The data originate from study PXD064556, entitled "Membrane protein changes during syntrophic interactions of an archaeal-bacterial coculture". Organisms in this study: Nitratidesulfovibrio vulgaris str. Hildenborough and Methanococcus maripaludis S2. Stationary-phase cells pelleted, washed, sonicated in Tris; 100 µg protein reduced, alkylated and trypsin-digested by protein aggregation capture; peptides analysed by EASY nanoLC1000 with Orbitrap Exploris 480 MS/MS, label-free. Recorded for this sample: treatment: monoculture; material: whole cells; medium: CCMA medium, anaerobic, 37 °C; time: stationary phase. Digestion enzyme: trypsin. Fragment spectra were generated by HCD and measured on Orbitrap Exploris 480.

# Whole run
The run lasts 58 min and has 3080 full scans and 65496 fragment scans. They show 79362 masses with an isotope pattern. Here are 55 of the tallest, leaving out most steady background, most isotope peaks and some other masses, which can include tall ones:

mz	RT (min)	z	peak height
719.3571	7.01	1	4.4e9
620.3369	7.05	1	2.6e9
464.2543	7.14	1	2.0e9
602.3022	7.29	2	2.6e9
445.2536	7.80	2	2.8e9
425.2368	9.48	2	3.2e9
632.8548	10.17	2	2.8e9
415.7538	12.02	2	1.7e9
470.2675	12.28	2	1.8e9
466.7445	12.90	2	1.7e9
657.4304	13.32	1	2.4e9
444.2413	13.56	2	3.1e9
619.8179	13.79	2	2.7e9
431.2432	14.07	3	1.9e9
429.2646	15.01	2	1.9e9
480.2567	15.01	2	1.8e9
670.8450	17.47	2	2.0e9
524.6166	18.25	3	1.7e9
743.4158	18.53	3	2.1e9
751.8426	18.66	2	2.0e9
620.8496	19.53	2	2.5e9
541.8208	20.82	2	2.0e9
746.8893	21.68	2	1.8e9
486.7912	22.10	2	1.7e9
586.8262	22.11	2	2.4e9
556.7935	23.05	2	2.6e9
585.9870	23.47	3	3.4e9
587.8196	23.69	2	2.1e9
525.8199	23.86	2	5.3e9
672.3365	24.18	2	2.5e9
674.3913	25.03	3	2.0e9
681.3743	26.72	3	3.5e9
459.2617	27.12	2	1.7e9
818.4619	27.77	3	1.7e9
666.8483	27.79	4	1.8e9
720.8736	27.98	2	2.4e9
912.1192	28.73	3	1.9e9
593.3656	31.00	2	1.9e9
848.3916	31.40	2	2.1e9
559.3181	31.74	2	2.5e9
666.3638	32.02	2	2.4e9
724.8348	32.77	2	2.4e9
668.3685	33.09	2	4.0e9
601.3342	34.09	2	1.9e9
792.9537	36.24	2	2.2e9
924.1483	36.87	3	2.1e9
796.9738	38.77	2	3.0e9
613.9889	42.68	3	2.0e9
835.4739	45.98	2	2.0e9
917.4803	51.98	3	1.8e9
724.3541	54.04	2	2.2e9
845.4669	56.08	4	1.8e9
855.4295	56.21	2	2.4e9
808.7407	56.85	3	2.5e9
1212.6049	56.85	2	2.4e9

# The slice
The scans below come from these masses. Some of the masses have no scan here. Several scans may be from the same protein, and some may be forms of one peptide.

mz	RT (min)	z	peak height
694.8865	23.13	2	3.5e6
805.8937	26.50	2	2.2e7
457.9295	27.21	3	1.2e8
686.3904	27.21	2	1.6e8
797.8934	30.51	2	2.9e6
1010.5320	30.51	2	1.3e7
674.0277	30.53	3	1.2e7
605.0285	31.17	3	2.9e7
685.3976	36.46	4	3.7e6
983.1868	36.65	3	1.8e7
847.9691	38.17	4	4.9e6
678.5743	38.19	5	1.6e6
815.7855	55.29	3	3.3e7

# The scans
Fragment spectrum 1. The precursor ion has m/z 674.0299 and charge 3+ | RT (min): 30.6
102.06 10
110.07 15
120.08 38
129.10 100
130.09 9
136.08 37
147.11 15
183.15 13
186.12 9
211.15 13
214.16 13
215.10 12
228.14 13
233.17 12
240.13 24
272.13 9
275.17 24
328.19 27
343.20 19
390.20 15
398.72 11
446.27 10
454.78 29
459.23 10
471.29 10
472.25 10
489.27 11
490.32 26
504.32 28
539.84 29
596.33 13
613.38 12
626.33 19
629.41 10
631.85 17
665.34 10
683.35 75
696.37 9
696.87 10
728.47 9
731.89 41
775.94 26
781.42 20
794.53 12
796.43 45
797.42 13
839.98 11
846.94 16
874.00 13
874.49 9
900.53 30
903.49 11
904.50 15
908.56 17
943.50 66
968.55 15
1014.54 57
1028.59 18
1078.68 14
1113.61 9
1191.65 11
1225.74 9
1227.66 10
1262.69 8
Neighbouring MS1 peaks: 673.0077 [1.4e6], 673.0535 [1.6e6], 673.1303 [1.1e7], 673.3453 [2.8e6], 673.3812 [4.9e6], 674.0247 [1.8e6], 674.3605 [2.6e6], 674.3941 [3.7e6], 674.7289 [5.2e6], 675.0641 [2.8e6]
What each peak is: 629.41 [y6], 728.47 [y7 +V], 900.53 [y9 +GD], 1028.59 [y10 +Q], 1191.65 [y11 +Y], 596.33 [y11++], 1262.69 [y12 +A], 631.85 [y12++], 696.37 [y13++ +E], 731.89 [y14++ +A], 781.42 [y15++ +V], 846.94 [y16++ +M], 903.49 [y17++ +L], 215.10 [b2 +VD], 328.19 [b3 +L], 459.23 [b4 +M], 272.13 [AEA internal], 102.06 [imm. E], 136.08 [imm. Y], 696.87 [y13++ M+1]
Possible sequences:
1. VDLMVAEAYQGDVGKGIVR - fairly high, 90%
Protein: CDC48 cell division cycle protein family member (MMP0176, Q6M0U2)

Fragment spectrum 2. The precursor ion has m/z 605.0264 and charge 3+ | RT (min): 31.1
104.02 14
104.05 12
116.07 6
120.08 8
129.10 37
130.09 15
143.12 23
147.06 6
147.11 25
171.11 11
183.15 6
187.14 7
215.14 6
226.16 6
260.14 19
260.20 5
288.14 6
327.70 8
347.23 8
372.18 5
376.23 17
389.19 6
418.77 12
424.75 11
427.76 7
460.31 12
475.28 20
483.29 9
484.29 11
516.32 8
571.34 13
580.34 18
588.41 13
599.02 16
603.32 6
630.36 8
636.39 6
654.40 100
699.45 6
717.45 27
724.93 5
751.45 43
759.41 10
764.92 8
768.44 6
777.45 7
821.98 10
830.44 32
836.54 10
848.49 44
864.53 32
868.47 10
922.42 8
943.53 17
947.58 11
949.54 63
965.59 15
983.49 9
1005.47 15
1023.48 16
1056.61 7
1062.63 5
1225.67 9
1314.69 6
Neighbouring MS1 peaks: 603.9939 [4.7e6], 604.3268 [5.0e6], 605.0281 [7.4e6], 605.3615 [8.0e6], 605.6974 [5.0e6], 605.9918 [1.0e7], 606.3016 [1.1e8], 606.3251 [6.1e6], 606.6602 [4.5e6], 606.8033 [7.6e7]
What each peak is: 147.11 [y1 +K], 260.20 [y2 +L], 347.23 [y3 +S], 460.31 [y4 +L], 588.41 [y5 +K], 717.45 [y6 +E], 848.49 [y7 +M], 424.75 [y7++], 949.54 [y8 +T], 475.28 [y8++], 1062.63 [y9 +L], 580.34 [y10++ +P], 821.98 [y14++], 171.11 [b2 +GI], 654.40 [b6], 327.70 [b6++], 751.45 [b7 +P], 376.23 [b7++], 864.53 [b8 +L], 965.59 [b9 +T], 483.29 [b9++], 1225.67 [b11 +ME], 777.45 [b14++ +KLS], 129.10 [y1-H2O], 130.09 [y1-NH3], 699.45 [y6-H2O], 571.34 [y10-H2O++], 636.39 [b6-H2O], 947.58 [b9-H2O], 768.44 [b14-H2O++], 143.12 [a2], 836.54 [a8], 599.02 [precursor-H2O+++], 187.14 [LT-CO internal], 215.14 [LT internal], 389.19 [MEK internal], 484.29 [VRID internal], 104.05 [imm. M]
Possible sequences:
1. GIVRIDPLTMEKLSLK - low, 50%
2. GIVRIDPLTMEKLSIK - low, 50%
The sequence fits with Ile and with Leu.
Protein: CDC48 cell division cycle protein family member (MMP0176, Q6M0U2)

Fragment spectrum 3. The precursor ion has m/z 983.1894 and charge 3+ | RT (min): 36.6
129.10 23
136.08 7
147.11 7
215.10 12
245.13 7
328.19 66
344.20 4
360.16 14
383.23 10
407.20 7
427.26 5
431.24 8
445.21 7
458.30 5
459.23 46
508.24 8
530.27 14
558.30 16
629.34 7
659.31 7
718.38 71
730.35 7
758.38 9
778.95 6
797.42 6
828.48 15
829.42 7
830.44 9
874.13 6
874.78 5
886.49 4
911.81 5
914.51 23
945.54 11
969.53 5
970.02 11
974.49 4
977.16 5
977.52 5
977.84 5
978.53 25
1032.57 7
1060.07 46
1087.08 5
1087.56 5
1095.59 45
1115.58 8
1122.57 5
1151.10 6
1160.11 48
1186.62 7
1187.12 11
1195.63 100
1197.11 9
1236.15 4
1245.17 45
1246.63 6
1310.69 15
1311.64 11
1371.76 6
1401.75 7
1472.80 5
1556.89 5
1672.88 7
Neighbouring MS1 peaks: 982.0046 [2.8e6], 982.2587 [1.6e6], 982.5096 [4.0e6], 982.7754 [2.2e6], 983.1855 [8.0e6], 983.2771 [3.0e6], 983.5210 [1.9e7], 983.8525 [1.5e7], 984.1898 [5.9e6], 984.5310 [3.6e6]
Compared with scan 1, the neutral mass is about 927.48 Da heavier. Shared peaks include scan 1's b2, b3 and b4. Shifted by that mass, divided by the ion's charge: that scan's y6 to 1556.89 (y14 here), y11++ to 1060.07 (y19++ here), y12++ to 1095.59 (y20++ here), y13++ to 1160.11 (y21++ here), y14++ to 1195.63 (y22++ here).
What each peak is: 147.11 [y1 +K], 407.20 [y3 +ME], 508.24 [y4 +T], 718.38 [y6 +PL], 1371.76 [y12], 1556.89 [y14 +GK], 778.95 [y14++], 828.48 [y15++ +V], 914.51 [y17++ +GD], 978.53 [y18++ +Q], 1060.07 [y19++ +Y], 1095.59 [y20++ +A], 1160.11 [y21++ +E], 1195.63 [y22++ +A], 1245.17 [y23++ +V], 1310.69 [y24++ +M], 874.13 [y24+++], 911.81 [y25+++ +L], 215.10 [b2 +VD], 328.19 [b3 +L], 459.23 [b4 +M], 558.30 [b5 +V], 629.34 [b6 +A], 758.38 [b7 +E], 829.42 [b8 +A], 1115.58 [b21++], 129.10 [y1-H2O], 969.53 [y18-H2O++], 970.02 [y18-NH3++], 1087.08 [y20-NH3++], 1151.10 [y21-H2O++], 1186.62 [y22-H2O++], 1187.12 [y22-NH3++], 1236.15 [y23-H2O++], 977.52 [precursor-NH3+++], 245.13 [LM internal], 344.20 [LMV internal], 360.16 [DLM internal], 136.08 [imm. Y]
Possible sequences:
1. VDLMVAEAYQGDVGKGIVRIDPLTMEK - high, 99%
Protein: CDC48 cell division cycle protein family member (MMP0176, Q6M0U2)

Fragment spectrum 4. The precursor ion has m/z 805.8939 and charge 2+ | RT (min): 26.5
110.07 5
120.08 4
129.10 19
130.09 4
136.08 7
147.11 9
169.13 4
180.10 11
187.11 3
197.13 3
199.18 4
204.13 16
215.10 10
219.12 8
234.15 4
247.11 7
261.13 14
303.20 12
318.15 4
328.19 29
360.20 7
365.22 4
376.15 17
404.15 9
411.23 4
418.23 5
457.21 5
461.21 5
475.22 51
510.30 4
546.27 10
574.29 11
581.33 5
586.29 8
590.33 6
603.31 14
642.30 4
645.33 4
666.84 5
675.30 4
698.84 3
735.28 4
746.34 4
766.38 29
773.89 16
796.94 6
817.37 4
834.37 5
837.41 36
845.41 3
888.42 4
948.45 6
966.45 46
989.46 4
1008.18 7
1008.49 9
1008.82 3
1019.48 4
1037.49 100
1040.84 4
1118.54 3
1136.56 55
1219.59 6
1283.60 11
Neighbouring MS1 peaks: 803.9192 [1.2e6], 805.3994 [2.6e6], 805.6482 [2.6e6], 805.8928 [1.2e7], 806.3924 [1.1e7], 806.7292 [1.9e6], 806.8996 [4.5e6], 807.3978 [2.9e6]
Relative to scan 1, this peptide measures about 409.29 Da lighter. Recurring here: that scan's b2 and b3. Shifted by that mass, divided by the ion's charge: scan 1's y16++ to 642.30 (y12++ here), y17++ to 698.84 (y13++ here).
What each peak is: 147.11 [y1 +K], 204.13 [y2 +G], 303.20 [y3 +V], 418.23 [y4 +D], 603.31 [y6 +QG], 766.38 [y7 +Y], 837.41 [y8 +A], 966.45 [y9 +E], 1037.49 [y10 +A], 1136.56 [y11 +V], 1283.60 [y12 +M[Oxidation]], 642.30 [y12++], 698.84 [y13++ +L], 215.10 [b2 +VD], 328.19 [b3 +L], 475.22 [b4 +M[Oxidation]], 574.29 [b5 +V], 645.33 [b6 +A], 845.41 [b8 +EA], 129.10 [y1-H2O], 130.09 [y1-NH3], 586.29 [y6-NH3], 948.45 [y9-H2O], 1019.48 [y10-H2O], 1118.54 [y11-H2O], 1219.59 [y12-CH4SO], 666.84 [y13-CH4SO++], 411.23 [b4-CH4SO], 457.21 [b4-H2O], 510.30 [b5-CH4SO], 581.33 [b6-CH4SO], 187.11 [a2], 773.89 [precursor-CH4SO++], 219.12 [M[Oxidation]V-CO internal], 247.11 [M[Oxidation]V internal], 261.13 [LM[Oxidation] internal], 318.15 [M[Oxidation]VA internal], 360.20 [LM[Oxidation]V internal], 376.15 [DLM[Oxidation] internal], 136.08 [imm. Y]
Possible sequences:
1. VDLM[Oxidation]VAEAYQGDVGK - high, 99%
Protein: CDC48 cell division cycle protein family member (MMP0176, Q6M0U2)

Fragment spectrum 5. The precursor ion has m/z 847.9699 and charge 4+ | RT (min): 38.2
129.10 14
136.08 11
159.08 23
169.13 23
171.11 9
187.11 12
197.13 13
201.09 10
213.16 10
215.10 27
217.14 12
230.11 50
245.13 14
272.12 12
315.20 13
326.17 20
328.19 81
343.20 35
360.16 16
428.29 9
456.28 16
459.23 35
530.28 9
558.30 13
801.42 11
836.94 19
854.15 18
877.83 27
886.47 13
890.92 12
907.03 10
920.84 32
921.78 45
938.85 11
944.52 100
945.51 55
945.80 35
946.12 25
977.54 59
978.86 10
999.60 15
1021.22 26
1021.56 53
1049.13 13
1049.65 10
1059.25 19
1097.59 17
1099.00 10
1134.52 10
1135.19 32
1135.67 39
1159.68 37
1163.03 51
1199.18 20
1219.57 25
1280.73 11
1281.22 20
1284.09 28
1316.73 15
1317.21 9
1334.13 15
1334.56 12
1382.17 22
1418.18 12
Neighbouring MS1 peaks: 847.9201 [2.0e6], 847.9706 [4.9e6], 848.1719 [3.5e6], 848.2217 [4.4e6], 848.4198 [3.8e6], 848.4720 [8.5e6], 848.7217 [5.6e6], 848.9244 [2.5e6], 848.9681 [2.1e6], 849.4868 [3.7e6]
Compared with scan 3, this peptide measures about 441.30 Da heavier. The peaks in common include scan 3's b2, b3, b4 and b5. Shifted by that mass, divided by the ion's charge: that scan's y6 to 1159.68 (y10 here), y14++ to 999.60 (y18++ here), y15++ to 1049.13 (y19++ here), y18++ to 1199.18 (y22++ here), y24+++ to 1021.22 (y28+++ here).
What each peak is: 1159.68 [y10], 907.03 [y16++], 999.60 [y18++ +GK], 1049.13 [y19++ +V], 1199.18 [y22++ +QGD], 854.15 [y23+++ +Y], 877.83 [y24+++ +A], 920.84 [y25+++ +E], 944.52 [y26+++ +A], 977.54 [y27+++ +V], 1021.22 [y28+++ +M], 215.10 [b2 +VD], 328.19 [b3 +L], 459.23 [b4 +M], 558.30 [b5 +V], 129.10 [y1-H2O], 187.11 [a2], 272.12 [AEA internal], 326.17 [IDP internal], 360.16 [DLM internal], 136.08 [imm. Y], 1021.56 [y28+++ M+1]
Possible sequences:
1. VDLMVAEAYQGDVGKGIVRIDPLTMEKLSLK - fairly high, 90%
Protein: CDC48 cell division cycle protein family member (MMP0176, Q6M0U2)

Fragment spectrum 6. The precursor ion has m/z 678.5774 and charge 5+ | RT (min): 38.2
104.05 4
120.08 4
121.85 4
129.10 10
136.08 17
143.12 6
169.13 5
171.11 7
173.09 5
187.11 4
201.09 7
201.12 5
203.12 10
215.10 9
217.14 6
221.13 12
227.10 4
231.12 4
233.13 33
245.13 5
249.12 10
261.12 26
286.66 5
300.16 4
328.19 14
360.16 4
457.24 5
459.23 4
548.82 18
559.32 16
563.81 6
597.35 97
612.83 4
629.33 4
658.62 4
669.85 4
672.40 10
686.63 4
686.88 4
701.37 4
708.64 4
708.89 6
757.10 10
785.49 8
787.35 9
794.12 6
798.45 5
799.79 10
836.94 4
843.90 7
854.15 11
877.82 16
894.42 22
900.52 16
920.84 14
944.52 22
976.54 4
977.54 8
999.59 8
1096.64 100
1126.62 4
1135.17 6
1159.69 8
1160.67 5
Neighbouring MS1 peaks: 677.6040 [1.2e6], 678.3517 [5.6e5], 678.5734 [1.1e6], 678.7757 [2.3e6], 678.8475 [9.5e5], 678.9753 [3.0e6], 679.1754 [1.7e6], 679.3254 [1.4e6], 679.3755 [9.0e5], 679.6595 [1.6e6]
Same neutral mass as scan 5, at another charge and at about the same time. The peaks in common include scan 5's b4, y10, y18++, y23+++, y24+++, y25+++, y26+++ and y27+++.
What each peak is: 1159.69 [y10], 999.59 [y18++], 1135.17 [y21++ +GDV], 757.10 [y21+++], 799.79 [y22+++ +Q], 854.15 [y23+++ +Y], 877.82 [y24+++ +A], 920.84 [y25+++ +E], 944.52 [y26+++ +A], 977.54 [y27+++ +V], 215.10 [b2 +VD], 328.19 [b3 +L], 459.23 [b4 +M], 629.33 [b6 +VA], 129.10 [y1-H2O], 187.11 [a2], 300.16 [VAE internal], 360.16 [DLM internal], 104.05 [imm. M], 136.08 [imm. Y]
Possible sequences:
1. VDLMVAEAYQGDVGKGIVRIDPLTMEKLSLK - fairly high, 90%
Protein: CDC48 cell division cycle protein family member (MMP0176, Q6M0U2)

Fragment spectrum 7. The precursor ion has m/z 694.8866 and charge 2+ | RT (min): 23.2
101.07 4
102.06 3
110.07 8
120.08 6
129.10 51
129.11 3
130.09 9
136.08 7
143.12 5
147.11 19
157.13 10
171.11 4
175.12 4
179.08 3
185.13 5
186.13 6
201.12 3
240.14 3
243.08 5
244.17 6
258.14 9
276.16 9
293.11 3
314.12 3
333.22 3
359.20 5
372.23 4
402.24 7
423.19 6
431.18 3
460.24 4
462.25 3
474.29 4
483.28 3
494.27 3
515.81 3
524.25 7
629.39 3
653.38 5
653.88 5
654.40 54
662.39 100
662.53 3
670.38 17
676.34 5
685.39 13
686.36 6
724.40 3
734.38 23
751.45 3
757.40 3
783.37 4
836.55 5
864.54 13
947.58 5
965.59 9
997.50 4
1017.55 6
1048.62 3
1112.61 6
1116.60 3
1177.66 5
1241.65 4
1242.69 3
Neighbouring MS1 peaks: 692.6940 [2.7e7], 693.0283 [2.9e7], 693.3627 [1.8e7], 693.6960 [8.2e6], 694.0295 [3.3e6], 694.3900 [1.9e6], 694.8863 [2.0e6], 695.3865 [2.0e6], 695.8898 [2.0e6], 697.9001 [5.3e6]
What each peak is: 147.11 [y1 +K], 276.16 [y2 +E], 423.19 [y3 +M[Oxidation]], 524.25 [y4 +T], 734.38 [y6 +PL], 171.11 [b2 +GI], 654.40 [b6], 751.45 [b7 +P], 864.54 [b8 +L], 965.59 [b9 +T], 1112.61 [b10 +M[Oxidation]], 1241.65 [b11 +E], 129.10 [y1-H2O], 130.09 [y1-NH3], 258.14 [y2-H2O], 359.20 [y3-CH4SO], 460.24 [y4-CH4SO], 670.38 [y6-CH4SO], 947.58 [b9-H2O], 474.29 [b9-H2O++], 1177.66 [b11-CH4SO], 143.12 [a2], 662.39 [precursor-CH4SO++], 685.39 [precursor-H2O++], 102.06 [imm. E], 129.11 [imm. R]
Possible sequences:
1. GIVRIDPLTM[Oxidation]EK with an M+1 precursor - high, 99%
Protein: CDC48 cell division cycle protein family member (MMP0176, Q6M0U2)

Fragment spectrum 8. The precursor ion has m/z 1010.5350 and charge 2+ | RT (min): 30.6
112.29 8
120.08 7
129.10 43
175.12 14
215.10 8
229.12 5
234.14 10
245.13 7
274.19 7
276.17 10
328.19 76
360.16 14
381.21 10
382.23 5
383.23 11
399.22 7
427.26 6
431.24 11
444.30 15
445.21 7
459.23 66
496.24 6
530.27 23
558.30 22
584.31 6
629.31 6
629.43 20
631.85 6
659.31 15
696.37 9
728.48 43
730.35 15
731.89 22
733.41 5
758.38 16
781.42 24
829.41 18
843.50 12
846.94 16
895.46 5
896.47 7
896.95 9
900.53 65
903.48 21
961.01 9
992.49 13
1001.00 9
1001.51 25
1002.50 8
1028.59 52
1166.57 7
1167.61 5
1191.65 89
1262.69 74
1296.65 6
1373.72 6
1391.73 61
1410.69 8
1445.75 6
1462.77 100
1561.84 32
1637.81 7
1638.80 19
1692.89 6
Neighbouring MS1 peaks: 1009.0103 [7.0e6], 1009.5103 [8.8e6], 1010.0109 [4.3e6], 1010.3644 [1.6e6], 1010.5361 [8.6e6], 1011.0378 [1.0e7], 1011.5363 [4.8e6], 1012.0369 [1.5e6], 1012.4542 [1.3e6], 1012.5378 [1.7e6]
Same neutral mass as scan 1, at another charge and at about the same time. The peaks in common include scan 1's y11, y12, y12++, y13++, y14++, y15++, y16++ and y17++.
What each peak is: 175.12 [y1 +R], 274.19 [y2 +V], 728.48 [y7], 843.50 [y8 +D], 900.53 [y9 +G], 1028.59 [y10 +Q], 1191.65 [y11 +Y], 1262.69 [y12 +A], 631.85 [y12++], 1391.73 [y13 +E], 696.37 [y13++], 1462.77 [y14 +A], 731.89 [y14++], 1561.84 [y15 +V], 781.42 [y15++], 1692.89 [y16 +M], 846.94 [y16++], 903.48 [y17++ +L], 961.01 [y18++ +D], 215.10 [b2 +VD], 328.19 [b3 +L], 459.23 [b4 +M], 558.30 [b5 +V], 758.38 [b7 +AE], 829.41 [b8 +A], 992.49 [b9 +Y], 1373.72 [y13-H2O], 1445.75 [y14-NH3], 229.12 [DL internal], 245.13 [LM internal], 360.16 [DLM internal]
Possible sequences:
1. VDLMVAEAYQGDVGKGIVR - high, 99%
Protein: CDC48 cell division cycle protein family member (MMP0176, Q6M0U2)

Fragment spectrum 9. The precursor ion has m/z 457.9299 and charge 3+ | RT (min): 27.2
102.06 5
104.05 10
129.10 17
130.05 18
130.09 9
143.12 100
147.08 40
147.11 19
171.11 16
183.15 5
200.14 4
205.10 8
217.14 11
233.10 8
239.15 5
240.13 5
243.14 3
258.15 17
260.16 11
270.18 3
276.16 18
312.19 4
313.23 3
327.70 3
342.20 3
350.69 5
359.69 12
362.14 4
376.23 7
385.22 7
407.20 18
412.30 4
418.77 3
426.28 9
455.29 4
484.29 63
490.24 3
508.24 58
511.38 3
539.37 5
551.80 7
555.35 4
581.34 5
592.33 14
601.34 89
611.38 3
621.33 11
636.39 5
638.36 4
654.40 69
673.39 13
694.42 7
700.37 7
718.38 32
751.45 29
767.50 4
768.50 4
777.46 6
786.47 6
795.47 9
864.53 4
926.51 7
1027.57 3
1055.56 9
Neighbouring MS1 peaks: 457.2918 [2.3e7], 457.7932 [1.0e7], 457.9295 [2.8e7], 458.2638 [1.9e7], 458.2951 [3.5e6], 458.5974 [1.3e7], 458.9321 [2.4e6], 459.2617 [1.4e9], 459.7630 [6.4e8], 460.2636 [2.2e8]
Compared with scan 3, this peptide measures about 1575.78 Da lighter. The peaks in common include that scan's y1, y3, y4 and y6. Moved by the same mass, divided by the ion's charge: scan 3's b21++ to 327.70 (b6++ here).
What each peak is: 147.11 [y1 +K], 276.16 [y2 +E], 407.20 [y3 +M], 508.24 [y4 +T], 621.33 [y5 +L], 718.38 [y6 +P], 359.69 [y6++], 551.80 [y9++ +RID], 601.34 [y10++ +V], 171.11 [b2 +GI], 270.18 [b3 +V], 426.28 [b4 +R], 539.37 [b5 +I], 654.40 [b6 +D], 327.70 [b6++], 751.45 [b7 +P], 376.23 [b7++], 864.53 [b8 +L], 129.10 [y1-H2O], 130.09 [y1-NH3], 258.15 [y2-H2O], 490.24 [y4-H2O], 700.37 [y6-H2O], 350.69 [y6-H2O++], 592.33 [y10-H2O++], 636.39 [b6-H2O], 143.12 [a2], 511.38 [a5], 205.10 [TM-CO internal], 233.10 [TM internal], 312.19 [PLT internal], 362.14 [TME internal], 385.22 [RID internal], 484.29 [VRID internal], 102.06 [imm. E], 104.05 [imm. M]
Possible sequences:
1. GIVRIDPLTMEK - high, 99%
Protein: CDC48 cell division cycle protein family member (MMP0176, Q6M0U2)

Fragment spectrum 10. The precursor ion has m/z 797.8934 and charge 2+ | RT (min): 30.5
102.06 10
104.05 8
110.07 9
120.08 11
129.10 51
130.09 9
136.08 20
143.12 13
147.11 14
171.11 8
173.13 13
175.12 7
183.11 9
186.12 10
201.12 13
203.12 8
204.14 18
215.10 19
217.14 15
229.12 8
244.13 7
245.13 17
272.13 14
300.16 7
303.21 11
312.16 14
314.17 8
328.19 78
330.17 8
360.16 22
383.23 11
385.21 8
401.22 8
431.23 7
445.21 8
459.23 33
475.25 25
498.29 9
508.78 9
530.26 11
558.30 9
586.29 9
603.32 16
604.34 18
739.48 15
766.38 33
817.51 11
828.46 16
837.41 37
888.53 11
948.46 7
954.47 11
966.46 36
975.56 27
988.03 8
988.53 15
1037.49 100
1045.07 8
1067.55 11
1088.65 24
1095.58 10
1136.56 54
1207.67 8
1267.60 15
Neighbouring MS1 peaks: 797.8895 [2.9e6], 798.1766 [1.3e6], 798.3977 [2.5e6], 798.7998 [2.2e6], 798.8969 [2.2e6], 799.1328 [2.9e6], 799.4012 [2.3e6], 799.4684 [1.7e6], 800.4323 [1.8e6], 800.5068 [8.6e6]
Against scan 4, this peptide measures about 16.00 Da lighter. The peaks in common include that scan's y2, y3, y6, y7, y8, y9, y10 and y11. Moved by the same mass: that scan's b4 to 459.23, b5 to 558.30, y12 to 1267.60.
What each peak is: 147.11 [y1 +K], 204.14 [y2 +G], 303.21 [y3 +V], 475.25 [y5 +GD], 603.32 [y6 +Q], 766.38 [y7 +Y], 837.41 [y8 +A], 966.46 [y9 +E], 1037.49 [y10 +A], 1136.56 [y11 +V], 1267.60 [y12 +M], 215.10 [b2 +VD], 328.19 [b3 +L], 459.23 [b4 +M], 558.30 [b5 +V], 129.10 [y1-H2O], 130.09 [y1-NH3], 186.12 [y2-H2O], 586.29 [y6-NH3], 431.23 [a4], 143.12 [VA-CO internal], 171.11 [VA internal], 201.12 [DL-CO internal], 217.14 [LM-CO internal], 229.12 [DL internal], 245.13 [LM internal], 300.16 [VAE internal], 360.16 [DLM internal], 102.06 [imm. E], 104.05 [imm. M], 136.08 [imm. Y]
Possible sequences:
1. VDLMVAEAYQGDVGK - high, 99%
Protein: CDC48 cell division cycle protein family member (MMP0176, Q6M0U2)
Further peaks fit a co-eluting peptide: AAELLKIPENQVLSASTGVIGRK (3+, m/z 798.80): 272.13 [b3], 385.21 [b4], 498.29 [b5], 888.53 [y9], 975.56 [y10], 1088.65 [y11], 1207.67 [b11]

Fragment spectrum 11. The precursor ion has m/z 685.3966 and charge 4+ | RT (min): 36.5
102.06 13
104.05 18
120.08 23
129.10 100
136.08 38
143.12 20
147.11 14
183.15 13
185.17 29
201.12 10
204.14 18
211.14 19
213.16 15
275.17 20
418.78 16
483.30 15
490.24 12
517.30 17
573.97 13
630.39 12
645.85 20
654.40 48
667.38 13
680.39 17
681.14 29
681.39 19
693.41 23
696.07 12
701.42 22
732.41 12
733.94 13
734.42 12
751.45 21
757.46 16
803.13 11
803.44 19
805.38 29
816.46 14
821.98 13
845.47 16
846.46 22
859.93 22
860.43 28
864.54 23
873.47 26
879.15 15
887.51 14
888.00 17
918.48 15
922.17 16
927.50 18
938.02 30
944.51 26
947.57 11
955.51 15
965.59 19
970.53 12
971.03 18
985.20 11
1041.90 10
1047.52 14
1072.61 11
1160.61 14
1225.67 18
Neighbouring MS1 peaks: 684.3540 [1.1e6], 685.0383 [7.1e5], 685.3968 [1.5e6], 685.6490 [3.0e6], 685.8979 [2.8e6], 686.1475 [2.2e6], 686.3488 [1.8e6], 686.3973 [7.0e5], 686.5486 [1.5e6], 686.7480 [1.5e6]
What each peak is: 147.11 [y1 +K], 204.14 [y2 +G], 275.17 [y3 +A], 517.30 [y5 +EI], 630.39 [y6 +I], 701.42 [y7 +A], 816.46 [y8 +D], 873.47 [y9 +G], 944.51 [y10 +A], 1072.61 [y11 +K], 693.41 [y14++ +LSL], 757.46 [y15++ +K], 821.98 [y16++ +E], 887.51 [y17++ +M], 938.02 [y18++ +T], 654.40 [b6], 751.45 [b7 +P], 864.54 [b8 +L], 965.59 [b9 +T], 483.30 [b9++], 1225.67 [b11 +ME], 733.94 [b13++ +KL], 129.10 [y1-H2O], 927.50 [y10-NH3], 734.42 [b7-NH3], 947.57 [b9-H2O], 143.12 [a2], 681.14 [precursor-NH3++++], 183.15 [PL-CO internal], 185.17 [IV-CO internal], 201.12 [LS internal], 211.14 [PL internal], 213.16 [IV internal], 490.24 [TMEK internal], 102.06 [imm. E], 104.05 [imm. M], 681.39 [precursor-NH3++++ M+1], 888.00 [y17++ M+1]
Possible sequences:
1. GIVRIDPLTMEKLSLKAGDAIEIAGK - low, 50%
2. GIVRIDPLTMEKLSIKAGDAIEIAGK - low, 50%
The sequence fits with Ile and with Leu.
Protein: CDC48 cell division cycle protein family member (MMP0176, Q6M0U2)

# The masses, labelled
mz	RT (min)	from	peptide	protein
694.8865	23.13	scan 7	GIVRIDPLTM[Oxidation]EK with an M+1 precursor	CDC48 cell division cycle protein family member (Q6M0U2)
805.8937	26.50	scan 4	VDLM[Oxidation]VAEAYQGDVGK	CDC48 cell division cycle protein family member (Q6M0U2)
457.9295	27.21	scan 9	GIVRIDPLTMEK	CDC48 cell division cycle protein family member (Q6M0U2)
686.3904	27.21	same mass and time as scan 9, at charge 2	GIVRIDPLTMEK	CDC48 cell division cycle protein family member (Q6M0U2)
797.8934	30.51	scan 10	VDLMVAEAYQGDVGK	CDC48 cell division cycle protein family member (Q6M0U2)
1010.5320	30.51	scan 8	VDLMVAEAYQGDVGKGIVR	CDC48 cell division cycle protein family member (Q6M0U2)
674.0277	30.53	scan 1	VDLMVAEAYQGDVGKGIVR	CDC48 cell division cycle protein family member (Q6M0U2)
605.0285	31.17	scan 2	GIVRIDPLTMEKLSLK (I or L uncertain)	CDC48 cell division cycle protein family member (Q6M0U2)
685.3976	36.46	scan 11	GIVRIDPLTMEKLSLKAGDAIEIAGK (I or L uncertain)	CDC48 cell division cycle protein family member (Q6M0U2)
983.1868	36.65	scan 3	VDLMVAEAYQGDVGKGIVRIDPLTMEK	CDC48 cell division cycle protein family member (Q6M0U2)
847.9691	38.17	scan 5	VDLMVAEAYQGDVGKGIVRIDPLTMEKLSLK	CDC48 cell division cycle protein family member (Q6M0U2)
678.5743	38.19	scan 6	VDLMVAEAYQGDVGKGIVRIDPLTMEKLSLK	CDC48 cell division cycle protein family member (Q6M0U2)
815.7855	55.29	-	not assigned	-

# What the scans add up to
- Scans 1, 2, 3, 4, 5, 6, 7, 8, 9, 10 and 11: 7 peptides of CDC48 cell division cycle protein family member (MMP0176, Q6M0U2). These scans cover residues 2-42 of its 788 residues.